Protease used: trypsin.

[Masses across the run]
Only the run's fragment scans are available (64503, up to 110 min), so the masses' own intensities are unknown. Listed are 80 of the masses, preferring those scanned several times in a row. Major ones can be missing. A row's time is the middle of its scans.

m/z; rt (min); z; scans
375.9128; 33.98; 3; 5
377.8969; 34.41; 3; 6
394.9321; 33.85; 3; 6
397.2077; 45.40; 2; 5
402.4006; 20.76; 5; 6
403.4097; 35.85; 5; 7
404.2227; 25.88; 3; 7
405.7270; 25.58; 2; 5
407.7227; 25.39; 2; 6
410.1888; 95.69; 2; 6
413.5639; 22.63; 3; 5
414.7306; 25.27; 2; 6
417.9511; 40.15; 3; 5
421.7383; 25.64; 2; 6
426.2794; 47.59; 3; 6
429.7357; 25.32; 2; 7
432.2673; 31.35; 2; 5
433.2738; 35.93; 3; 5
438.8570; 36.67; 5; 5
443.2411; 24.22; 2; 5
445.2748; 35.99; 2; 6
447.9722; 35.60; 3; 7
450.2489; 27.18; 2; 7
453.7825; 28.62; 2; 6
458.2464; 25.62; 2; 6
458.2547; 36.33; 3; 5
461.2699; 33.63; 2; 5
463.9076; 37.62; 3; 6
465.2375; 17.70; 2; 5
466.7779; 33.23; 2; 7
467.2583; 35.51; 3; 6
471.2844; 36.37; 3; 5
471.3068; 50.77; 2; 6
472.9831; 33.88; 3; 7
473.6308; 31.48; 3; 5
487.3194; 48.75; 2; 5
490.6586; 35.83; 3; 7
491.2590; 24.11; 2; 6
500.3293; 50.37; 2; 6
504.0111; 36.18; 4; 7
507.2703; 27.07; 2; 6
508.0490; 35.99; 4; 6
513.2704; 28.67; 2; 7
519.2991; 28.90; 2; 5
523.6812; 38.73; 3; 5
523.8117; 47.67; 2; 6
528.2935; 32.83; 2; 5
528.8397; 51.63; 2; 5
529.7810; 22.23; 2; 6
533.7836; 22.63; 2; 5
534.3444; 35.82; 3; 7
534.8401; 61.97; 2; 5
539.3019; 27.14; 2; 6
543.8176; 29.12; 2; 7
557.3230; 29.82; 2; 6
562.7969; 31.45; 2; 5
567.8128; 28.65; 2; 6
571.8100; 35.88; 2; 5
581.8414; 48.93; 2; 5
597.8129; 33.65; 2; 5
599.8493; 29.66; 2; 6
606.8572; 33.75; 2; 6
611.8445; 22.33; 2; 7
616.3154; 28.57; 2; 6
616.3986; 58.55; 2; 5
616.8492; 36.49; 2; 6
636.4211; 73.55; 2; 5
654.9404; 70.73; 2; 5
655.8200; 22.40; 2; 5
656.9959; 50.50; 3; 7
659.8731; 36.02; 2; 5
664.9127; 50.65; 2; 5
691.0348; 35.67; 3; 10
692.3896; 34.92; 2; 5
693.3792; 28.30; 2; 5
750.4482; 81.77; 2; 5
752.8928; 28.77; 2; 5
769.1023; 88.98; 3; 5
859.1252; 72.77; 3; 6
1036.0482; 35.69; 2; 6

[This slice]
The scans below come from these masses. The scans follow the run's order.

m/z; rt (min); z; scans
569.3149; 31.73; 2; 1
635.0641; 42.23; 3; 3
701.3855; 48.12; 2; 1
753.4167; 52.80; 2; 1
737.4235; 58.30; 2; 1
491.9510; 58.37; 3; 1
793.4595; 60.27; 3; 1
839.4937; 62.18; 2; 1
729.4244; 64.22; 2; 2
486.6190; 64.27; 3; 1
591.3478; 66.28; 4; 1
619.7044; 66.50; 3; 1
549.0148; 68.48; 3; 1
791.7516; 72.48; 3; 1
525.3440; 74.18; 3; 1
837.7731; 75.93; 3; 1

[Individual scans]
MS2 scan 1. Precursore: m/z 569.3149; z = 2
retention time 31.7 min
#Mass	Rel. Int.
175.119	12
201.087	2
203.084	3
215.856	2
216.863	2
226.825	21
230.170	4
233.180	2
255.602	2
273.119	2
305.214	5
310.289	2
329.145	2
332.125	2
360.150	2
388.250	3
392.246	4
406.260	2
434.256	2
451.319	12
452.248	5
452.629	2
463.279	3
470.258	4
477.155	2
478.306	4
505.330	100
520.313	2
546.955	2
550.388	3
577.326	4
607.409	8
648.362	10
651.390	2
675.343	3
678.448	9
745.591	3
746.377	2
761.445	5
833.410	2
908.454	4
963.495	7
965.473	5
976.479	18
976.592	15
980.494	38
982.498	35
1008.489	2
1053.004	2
Best candidate: [+304.2071]-SAGGALSDR, 0.75; [+304.2071]-SAGGAISDR, 0.10
Fragment ions (first sequence): 175.119: y1 | 273.119: y2-NH3 | 305.214: cleaved tag | 360.150: y3-NH3 | 392.246: b1 | 463.279: b2 | 577.326: b4 | 648.362: b5 | 675.343: y7 | 746.377: y8 | 761.445: b6 | 963.495: b8

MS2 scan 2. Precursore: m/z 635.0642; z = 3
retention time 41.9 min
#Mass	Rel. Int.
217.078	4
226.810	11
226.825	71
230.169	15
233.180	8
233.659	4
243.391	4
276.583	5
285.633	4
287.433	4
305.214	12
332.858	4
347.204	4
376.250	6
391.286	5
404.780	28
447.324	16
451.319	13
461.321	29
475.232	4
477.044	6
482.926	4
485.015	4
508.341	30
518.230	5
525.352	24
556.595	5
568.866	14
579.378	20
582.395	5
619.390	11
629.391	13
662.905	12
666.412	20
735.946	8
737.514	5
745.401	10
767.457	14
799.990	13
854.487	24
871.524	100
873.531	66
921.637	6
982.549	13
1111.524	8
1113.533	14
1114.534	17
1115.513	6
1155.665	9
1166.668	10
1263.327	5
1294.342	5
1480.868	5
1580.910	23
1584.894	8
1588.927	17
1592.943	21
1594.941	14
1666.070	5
Best candidate: [+304.2071]-K[+304.2071]AIQSTSAGK[+304.2071], 0.99
Fragment ions: 305.214: cleaved tag | 404.780: b2^2 | 451.319: y1 | 461.321: b3^2 | 508.341: y2 | 525.352: b4^2 | 568.866: b5^2 | 579.378: y3 | 619.390: b6^2 | 629.391: prec-NH3^3 | 662.905: b7^2 | 666.412: y4 | 737.514: b1 | 767.457: y5 | 854.487: y6 | 921.637: b3 | 982.549: y7 | 1166.668: y9

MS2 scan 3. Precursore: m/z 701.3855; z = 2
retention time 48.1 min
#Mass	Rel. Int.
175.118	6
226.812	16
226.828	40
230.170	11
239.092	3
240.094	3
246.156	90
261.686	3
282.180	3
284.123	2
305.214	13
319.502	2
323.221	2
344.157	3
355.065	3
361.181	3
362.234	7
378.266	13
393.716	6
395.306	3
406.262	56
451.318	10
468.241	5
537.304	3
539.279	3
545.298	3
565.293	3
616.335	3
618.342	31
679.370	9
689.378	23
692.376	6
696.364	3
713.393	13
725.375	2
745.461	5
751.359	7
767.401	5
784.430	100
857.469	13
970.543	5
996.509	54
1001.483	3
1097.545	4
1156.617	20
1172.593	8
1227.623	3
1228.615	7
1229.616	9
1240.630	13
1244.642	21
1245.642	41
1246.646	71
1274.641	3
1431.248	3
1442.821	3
Best candidate: [+304.2071]-TPDAPALADAR, 0.99
Fragment ions: 175.118: y1 | 246.156: y2 | 282.180: PAL internal | 284.123: PDA internal | 305.214: cleaved tag | 344.157: y3-NH3 | 361.181: y3 | 378.266: a1 | 406.262: b1 | 468.241: PALAD internal | 539.279: PALADA internal | 545.298: y5 | 565.293: PDAPAL internal | 616.335: y6 | 618.342: b3 | 689.378: b4 | 692.376: prec-H2O^2 | 696.364: y7-NH3 | 713.393: y7 | 767.401: y8-NH3 | 784.430: y8 | 857.469: b6 | 970.543: b7 | 996.509: y10 | 1156.617: b9

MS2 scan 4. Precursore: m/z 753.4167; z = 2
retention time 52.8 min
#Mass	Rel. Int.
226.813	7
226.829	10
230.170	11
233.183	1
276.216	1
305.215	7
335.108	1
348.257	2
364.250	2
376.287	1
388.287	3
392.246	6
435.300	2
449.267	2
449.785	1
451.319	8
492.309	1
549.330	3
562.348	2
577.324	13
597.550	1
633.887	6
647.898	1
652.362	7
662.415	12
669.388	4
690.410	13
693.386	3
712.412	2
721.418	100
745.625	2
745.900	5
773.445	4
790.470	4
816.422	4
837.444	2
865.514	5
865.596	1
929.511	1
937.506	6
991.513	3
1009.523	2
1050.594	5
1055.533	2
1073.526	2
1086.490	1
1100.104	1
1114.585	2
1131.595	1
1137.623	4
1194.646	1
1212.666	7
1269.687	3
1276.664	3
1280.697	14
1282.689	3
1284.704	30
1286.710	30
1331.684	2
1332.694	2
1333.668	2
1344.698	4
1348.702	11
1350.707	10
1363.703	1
Best candidate: [+304.2071]-SGQIM[+15.9949]W[+31.9898]K[+304.2071], 0.90
Fragment ions: 305.215: cleaved tag | 364.250: a1 | 392.246: b1 | 449.267: b2 | 451.319: y1 | 549.330: a3 | 577.324: b3 | 652.362: y2-NH3 | 662.415: a4 | 669.388: y2 | 690.410: b4 | 721.418: prec-CH4SO^2 | 773.445: b5-CH4SO | 816.422: y3 | 837.444: b5 | 865.514: y4-CH4SO | 929.511: y4 | 991.513: b6-CH4SO | 1050.594: y6-CH4SO | 1114.585: y6

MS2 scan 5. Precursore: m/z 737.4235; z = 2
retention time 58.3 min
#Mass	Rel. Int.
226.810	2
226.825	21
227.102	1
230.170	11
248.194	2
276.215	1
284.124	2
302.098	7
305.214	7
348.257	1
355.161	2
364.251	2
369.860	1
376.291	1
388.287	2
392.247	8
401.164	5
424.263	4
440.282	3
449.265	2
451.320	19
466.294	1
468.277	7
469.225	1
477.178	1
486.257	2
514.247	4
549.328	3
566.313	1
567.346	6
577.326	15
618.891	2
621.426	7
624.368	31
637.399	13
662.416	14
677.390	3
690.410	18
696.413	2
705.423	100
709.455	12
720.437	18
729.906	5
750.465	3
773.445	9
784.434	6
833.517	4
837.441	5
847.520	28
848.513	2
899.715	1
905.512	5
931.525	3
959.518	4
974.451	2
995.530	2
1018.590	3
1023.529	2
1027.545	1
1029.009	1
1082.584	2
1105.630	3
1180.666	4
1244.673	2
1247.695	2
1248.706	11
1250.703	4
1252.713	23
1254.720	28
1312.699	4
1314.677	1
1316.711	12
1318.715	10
Relative to scan 4, the neutral mass is about 31.99 Da lighter. Recurring here: scan 4's b1, b2, b3, b4, b5 and y1. Moved by the same mass: that scan's y2 to 637.399, y3 to 784.434.
Best candidate: [+304.2071]-SGQIM[+15.9949]WK[+304.2071], 0.99
Fragment ions: 305.214: cleaved tag | 364.251: a1 | 392.247: b1 | 449.265: b2 | 451.320: y1 | 549.328: a3 | 577.326: b3 | 637.399: y2 | 662.416: a4 | 690.410: b4 | 705.423: prec-CH4SO^2 | 720.437: y3-CH4SO | 773.445: b5-CH4SO | 784.434: y3 | 833.517: y4-CH4SO | 837.441: b5 | 995.530: a6 | 1023.529: b6

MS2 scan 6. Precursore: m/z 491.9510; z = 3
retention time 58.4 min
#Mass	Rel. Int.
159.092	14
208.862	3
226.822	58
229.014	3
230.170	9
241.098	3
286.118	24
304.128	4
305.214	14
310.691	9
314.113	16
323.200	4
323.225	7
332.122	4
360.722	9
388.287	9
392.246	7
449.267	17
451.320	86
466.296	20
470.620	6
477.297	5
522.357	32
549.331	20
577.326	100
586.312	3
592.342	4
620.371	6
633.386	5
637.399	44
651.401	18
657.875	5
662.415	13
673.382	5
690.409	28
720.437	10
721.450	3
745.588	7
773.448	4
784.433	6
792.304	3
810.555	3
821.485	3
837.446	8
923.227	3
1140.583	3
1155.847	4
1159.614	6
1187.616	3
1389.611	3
The same neutral mass as scan 5, at another charge and at about the same time. The peaks in common include that scan's b1, b2, b3, b4, b5, y1, y2 and y3.
Best candidate: [+304.2071]-SGQIM[+15.9949]WK[+304.2071], 0.99
Fragment ions: 159.092: imm. W | 305.214: cleaved tag | 310.691: y2-NH3^2 | 392.246: b1 | 449.267: b2 | 451.320: y1 | 470.620: prec-CH4SO^3 | 549.331: a3 | 577.326: b3 | 620.371: y2-NH3 | 637.399: y2 | 662.415: a4 | 673.382: b4-NH3 | 690.409: b4 | 720.437: y3-CH4SO | 773.448: b5-CH4SO | 784.433: y3 | 837.446: b5

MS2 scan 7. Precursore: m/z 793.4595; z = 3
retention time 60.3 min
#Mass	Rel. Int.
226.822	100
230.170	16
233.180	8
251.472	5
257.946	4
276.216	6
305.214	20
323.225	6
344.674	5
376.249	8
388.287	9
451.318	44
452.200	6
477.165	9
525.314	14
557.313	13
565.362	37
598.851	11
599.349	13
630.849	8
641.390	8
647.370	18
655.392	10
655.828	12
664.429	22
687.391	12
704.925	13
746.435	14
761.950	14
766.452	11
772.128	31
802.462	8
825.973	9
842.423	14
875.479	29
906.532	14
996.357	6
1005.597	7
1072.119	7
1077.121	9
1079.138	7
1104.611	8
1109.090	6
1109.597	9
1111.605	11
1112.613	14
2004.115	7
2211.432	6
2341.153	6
Best candidate: [+304.2071]-M[+15.9949]GK[+304.2071]GDFIVNQVNK[+304.2071], 0.99
Fragment ions: 305.214: cleaved tag | 451.318: y1 | 557.313: b5^2 | 565.362: y2 | 630.849: b6^2 | 664.429: y3 | 687.391: b7^2 | 772.128: prec-CH4SO^3 | 906.532: y5 | 1005.597: y6

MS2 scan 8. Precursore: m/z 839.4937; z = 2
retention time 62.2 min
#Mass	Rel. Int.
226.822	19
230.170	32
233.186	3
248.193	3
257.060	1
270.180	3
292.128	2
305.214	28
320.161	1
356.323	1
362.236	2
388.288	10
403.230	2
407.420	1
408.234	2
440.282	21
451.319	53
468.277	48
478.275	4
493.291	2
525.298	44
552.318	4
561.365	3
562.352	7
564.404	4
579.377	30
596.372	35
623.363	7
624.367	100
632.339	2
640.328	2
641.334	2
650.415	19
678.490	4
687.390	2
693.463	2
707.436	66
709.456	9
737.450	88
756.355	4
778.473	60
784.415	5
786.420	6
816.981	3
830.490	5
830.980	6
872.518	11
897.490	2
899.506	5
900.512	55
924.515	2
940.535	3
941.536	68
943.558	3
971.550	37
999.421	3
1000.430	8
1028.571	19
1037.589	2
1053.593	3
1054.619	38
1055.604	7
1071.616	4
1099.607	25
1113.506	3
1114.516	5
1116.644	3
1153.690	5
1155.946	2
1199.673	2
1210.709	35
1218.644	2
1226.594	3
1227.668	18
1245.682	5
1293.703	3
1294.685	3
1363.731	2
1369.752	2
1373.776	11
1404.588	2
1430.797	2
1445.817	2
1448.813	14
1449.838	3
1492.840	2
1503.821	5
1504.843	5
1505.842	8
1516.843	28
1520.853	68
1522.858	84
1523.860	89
Best candidate: [+304.2071]-YGVIYAGAQK[+304.2071], 0.99
Fragment ions: 270.180: GVI internal | 292.128: YAG internal | 305.214: cleaved tag | 440.282: a1 | 451.319: y1 | 468.277: b1 | 525.298: b2 | 561.365: y2-H2O | 562.352: y2-NH3 | 579.377: y2 | 596.372: a3 | 624.367: b3 | 650.415: y3 | 707.436: y4 | 709.456: a4 | 737.450: b4 | 778.473: y5 | 830.490: prec-H2O^2 | 830.980: prec-NH3^2 | 872.518: a5 | 900.512: b5 | 924.515: y6-NH3 | 941.536: y6 | 943.558: a6 | 971.550: b6 | 1028.571: b7 | 1037.589: y7-NH3 | 1054.619: y7 | 1071.616: a8 | 1099.607: b8 | 1153.690: y8 | 1199.673: a9 | 1210.709: y9 | 1227.668: b9

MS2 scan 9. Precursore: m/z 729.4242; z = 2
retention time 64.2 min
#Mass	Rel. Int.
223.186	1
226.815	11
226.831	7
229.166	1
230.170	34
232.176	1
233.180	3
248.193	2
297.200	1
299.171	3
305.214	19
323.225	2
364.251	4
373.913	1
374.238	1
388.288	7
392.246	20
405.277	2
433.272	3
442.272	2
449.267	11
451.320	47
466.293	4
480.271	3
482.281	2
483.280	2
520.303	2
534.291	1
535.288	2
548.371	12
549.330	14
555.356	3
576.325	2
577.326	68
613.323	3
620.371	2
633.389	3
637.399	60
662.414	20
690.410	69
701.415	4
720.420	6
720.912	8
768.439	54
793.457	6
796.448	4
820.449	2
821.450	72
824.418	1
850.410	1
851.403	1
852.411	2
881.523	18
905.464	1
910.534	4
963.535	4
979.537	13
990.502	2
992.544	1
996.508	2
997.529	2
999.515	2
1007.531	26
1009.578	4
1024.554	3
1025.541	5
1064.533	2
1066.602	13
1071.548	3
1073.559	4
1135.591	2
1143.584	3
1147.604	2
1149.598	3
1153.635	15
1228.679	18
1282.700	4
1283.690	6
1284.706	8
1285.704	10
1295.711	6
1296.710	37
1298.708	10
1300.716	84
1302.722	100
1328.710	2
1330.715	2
Relative to scan 6, this peptide measures about 16.00 Da lighter. Recurring here: that scan's b1, b2, b3, b4, y1 and y2. Shifted by that mass: that scan's b5 to 821.450, y3 to 768.439.
Best candidate: [+304.2071]-SGQIMWK[+304.2071], 0.99
Fragment ions: 299.171: GQI internal | 305.214: cleaved tag | 364.251: a1 | 392.246: b1 | 449.267: b2 | 451.320: y1 | 549.330: a3 | 577.326: b3 | 620.371: y2-NH3 | 637.399: y2 | 662.414: a4 | 690.410: b4 | 720.420: prec-H2O^2 | 720.912: prec-NH3^2 | 768.439: y3 | 793.457: a5 | 821.450: b5 | 881.523: y4 | 979.537: a6 | 990.502: b6-NH3 | 1007.531: b6 | 1009.578: y5 | 1066.602: y6

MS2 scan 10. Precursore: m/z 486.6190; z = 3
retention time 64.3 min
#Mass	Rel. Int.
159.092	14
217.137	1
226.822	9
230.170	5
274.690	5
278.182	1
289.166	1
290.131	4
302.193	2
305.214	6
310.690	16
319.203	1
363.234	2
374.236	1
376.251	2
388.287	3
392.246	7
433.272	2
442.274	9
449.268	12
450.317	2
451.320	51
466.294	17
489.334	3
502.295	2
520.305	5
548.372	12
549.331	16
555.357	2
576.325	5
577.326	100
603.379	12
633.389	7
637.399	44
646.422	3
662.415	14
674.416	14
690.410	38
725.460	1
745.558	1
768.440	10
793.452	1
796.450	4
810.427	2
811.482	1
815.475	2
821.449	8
Same neutral mass as scan 9, in a different charge state and at about the same time. The peaks in common include scan 9's b1, b2, b3, b4, b5, y1, y2 and y3.
Best candidate: [+304.2071]-SGQIMWK[+304.2071], 0.99
Fragment ions: 159.092: imm. W | 305.214: cleaved tag | 310.690: y2-NH3^2 | 319.203: y2^2 | 392.246: b1 | 449.268: b2 | 451.320: y1 | 549.331: a3 | 577.326: b3 | 637.399: y2 | 662.415: a4 | 690.410: b4 | 768.440: y3 | 793.452: a5 | 821.449: b5

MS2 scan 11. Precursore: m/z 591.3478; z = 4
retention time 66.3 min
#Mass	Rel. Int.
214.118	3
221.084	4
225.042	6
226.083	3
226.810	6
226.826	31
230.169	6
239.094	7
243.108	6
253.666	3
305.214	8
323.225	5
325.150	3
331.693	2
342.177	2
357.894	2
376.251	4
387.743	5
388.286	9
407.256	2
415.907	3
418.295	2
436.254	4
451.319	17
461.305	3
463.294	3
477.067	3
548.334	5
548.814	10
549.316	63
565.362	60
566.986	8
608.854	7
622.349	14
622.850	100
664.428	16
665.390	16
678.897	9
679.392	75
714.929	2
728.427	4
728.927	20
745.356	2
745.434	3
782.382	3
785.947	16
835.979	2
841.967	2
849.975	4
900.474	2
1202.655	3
Against scan 7, this peptide measures about 15.99 Da lighter. Shared peaks include scan 7's y1, y2 and y3. Moved by the same mass, divided by the ion's charge: that scan's b5^2 to 549.316, b6^2 to 622.850, b7^2 to 679.392.
Best candidate: [+304.2071]-MGK[+304.2071]GDFIVNQVNK[+304.2071], 0.99
Fragment ions: 214.118: VN internal | 243.108: NQ internal | 305.214: cleaved tag | 342.177: VNQ internal | 436.254: b1 | 451.319: y1 | 463.294: b3^2 | 548.334: y2-NH3 | 549.316: b5^2 | 565.362: y2 | 622.850: b6^2 | 664.428: y3 | 679.392: b7^2 | 728.927: b8^2 | 785.947: b9^2 | 849.975: b10^2

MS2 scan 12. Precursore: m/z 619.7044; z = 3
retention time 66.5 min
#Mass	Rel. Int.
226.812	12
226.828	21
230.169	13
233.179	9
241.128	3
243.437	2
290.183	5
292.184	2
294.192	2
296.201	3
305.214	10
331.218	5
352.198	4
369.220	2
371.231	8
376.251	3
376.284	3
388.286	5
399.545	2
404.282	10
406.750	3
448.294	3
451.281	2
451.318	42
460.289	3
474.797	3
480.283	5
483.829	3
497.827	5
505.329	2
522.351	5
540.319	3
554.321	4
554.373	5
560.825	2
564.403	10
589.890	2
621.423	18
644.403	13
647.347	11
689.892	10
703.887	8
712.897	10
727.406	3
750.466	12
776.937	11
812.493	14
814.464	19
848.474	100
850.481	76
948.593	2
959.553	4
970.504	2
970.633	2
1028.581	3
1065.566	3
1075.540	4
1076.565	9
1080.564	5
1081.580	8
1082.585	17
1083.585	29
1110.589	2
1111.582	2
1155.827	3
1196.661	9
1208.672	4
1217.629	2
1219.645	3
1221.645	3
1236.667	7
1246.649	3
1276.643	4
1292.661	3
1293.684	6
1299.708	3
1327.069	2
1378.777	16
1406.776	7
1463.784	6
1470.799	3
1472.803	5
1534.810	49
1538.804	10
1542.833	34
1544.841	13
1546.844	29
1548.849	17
Best candidate: [+304.2071]-VTRPAFMEGIK[+304.2071], 0.99
Fragment ions: 305.214: cleaved tag | 331.218: b3^2 | 371.231: b4-NH3^2 | 376.284: a1 | 404.282: b1 | 406.750: b5-NH3^2 | 451.318: y1 | 480.283: b6-NH3^2 | 505.329: b2 | 554.321: b7^2 | 564.403: y2 | 621.423: y3 | 644.403: b3-NH3 | 647.347: b9^2 | 703.887: b10^2 | 727.406: y10^2 | 750.466: y4 | 812.493: b5-NH3 | 959.553: b6-NH3 | 1028.581: y6 | 1082.585: y7-NH3 | 1196.661: y8 | 1208.672: a8 | 1219.645: b8-NH3 | 1236.667: b8 | 1293.684: b9 | 1378.777: a10 | 1406.776: b10

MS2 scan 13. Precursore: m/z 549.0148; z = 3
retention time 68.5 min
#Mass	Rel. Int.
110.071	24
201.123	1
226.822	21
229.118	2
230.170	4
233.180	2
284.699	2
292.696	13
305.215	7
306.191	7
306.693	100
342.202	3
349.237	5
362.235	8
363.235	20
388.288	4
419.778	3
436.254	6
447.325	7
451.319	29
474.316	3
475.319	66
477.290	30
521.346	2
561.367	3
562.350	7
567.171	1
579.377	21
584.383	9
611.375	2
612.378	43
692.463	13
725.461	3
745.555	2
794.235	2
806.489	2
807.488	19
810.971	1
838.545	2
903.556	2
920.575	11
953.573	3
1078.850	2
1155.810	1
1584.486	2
Best candidate: [+304.2071]-GIHIIDLQK[+304.2071], 0.99
Fragment ions: 110.071: imm. H | 201.123: ID-CO internal | 229.118: ID internal | 305.215: cleaved tag | 306.693: b3^2 | 342.202: IID internal | 362.235: b1 | 363.235: b4^2 | 419.778: b5^2 | 447.325: a2 | 451.319: y1 | 475.319: b2 | 477.290: b6^2 | 561.367: y2-H2O | 562.350: y2-NH3 | 579.377: y2 | 584.383: a3 | 612.378: b3 | 692.463: y3 | 725.461: b4 | 807.488: y4 | 838.545: b5 | 920.575: y5 | 953.573: b6

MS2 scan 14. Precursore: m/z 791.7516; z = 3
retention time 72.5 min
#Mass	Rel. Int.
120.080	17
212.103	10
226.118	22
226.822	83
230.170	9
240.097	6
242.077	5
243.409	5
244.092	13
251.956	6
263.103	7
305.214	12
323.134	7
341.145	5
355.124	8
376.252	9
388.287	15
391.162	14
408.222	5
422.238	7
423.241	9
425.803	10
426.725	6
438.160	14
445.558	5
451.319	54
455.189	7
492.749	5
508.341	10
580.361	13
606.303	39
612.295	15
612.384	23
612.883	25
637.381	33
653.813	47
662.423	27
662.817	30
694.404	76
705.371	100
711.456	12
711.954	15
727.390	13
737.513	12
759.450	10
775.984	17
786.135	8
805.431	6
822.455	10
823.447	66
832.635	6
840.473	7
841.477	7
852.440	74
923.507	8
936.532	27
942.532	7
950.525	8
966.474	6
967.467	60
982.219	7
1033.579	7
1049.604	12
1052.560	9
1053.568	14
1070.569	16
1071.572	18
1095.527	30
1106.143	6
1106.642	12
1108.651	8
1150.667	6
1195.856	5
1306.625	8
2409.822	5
Best candidate: [+304.2071]-ADDVFDQQTLIEGGEK[+304.2071], 0.99
Fragment ions: 120.080: imm. F | 244.092: DQ internal | 263.103: FD internal | 305.214: cleaved tag | 376.252: b1 | 391.162: FDQ internal | 451.319: y1 | 580.361: y2 | 606.303: b3 | 637.381: y3 | 694.404: y4 | 705.371: b4 | 805.431: y5-H2O | 823.447: y5 | 852.440: b5 | 936.532: y6 | 967.467: b6 | 1049.604: y7 | 1095.527: b7 | 1150.667: y8 | 1306.625: b9-H2O

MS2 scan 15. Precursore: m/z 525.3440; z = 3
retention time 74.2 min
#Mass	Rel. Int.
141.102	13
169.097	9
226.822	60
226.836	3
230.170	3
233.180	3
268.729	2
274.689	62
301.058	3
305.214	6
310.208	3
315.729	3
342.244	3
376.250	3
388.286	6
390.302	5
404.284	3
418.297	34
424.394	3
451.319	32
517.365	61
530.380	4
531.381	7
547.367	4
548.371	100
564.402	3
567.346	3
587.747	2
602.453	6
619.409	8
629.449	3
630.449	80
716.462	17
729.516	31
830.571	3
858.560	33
Best candidate: [+304.2071]-LVLVEPAPK[+304.2071], 0.99
Fragment ions: 141.102: PA-CO internal | 169.097: PA internal | 274.689: y2^2 | 305.214: cleaved tag | 310.208: y3^2 | 390.302: a1 | 418.297: b1 | 451.319: y1 | 517.365: b2 | 548.371: y2 | 602.453: a3 | 619.409: y3 | 630.449: b3 | 716.462: y4 | 729.516: b4 | 830.571: a5 | 858.560: b5

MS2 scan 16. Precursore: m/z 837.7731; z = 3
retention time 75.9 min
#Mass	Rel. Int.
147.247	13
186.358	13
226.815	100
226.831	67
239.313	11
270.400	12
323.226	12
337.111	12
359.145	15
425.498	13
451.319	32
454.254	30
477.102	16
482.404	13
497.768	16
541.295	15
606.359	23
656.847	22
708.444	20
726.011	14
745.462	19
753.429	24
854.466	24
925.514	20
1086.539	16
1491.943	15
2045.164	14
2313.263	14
Best candidate: [+304.2071]-MVAFTASSNVLGTNTDM[+15.9949]K[+304.2071], 0.90
Fragment ions: 451.319: y1 | 606.359: b3 | 753.429: b4 | 854.466: b5 | 925.514: b6 | 1086.539: y7

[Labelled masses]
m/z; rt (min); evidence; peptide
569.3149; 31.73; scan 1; [+304.2071]-SAGGALSDR (I or L uncertain)
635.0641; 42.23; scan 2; [+304.2071]-K[+304.2071]AIQSTSAGK[+304.2071]
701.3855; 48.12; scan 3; [+304.2071]-TPDAPALADAR
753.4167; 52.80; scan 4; [+304.2071]-SGQIM[+15.9949]W[+31.9898]K[+304.2071]
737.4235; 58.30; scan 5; [+304.2071]-SGQIM[+15.9949]WK[+304.2071]
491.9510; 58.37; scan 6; [+304.2071]-SGQIM[+15.9949]WK[+304.2071]
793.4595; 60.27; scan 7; [+304.2071]-M[+15.9949]GK[+304.2071]GDFIVNQVNK[+304.2071]
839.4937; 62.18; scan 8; [+304.2071]-YGVIYAGAQK[+304.2071]
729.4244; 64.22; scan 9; [+304.2071]-SGQIMWK[+304.2071]
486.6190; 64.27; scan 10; [+304.2071]-SGQIMWK[+304.2071]
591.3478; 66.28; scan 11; [+304.2071]-MGK[+304.2071]GDFIVNQVNK[+304.2071]
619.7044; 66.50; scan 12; [+304.2071]-VTRPAFMEGIK[+304.2071]
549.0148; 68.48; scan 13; [+304.2071]-GIHIIDLQK[+304.2071]
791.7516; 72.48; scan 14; [+304.2071]-ADDVFDQQTLIEGGEK[+304.2071]
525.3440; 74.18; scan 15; [+304.2071]-LVLVEPAPK[+304.2071]
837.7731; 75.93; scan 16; [+304.2071]-MVAFTASSNVLGTNTDM[+15.9949]K[+304.2071]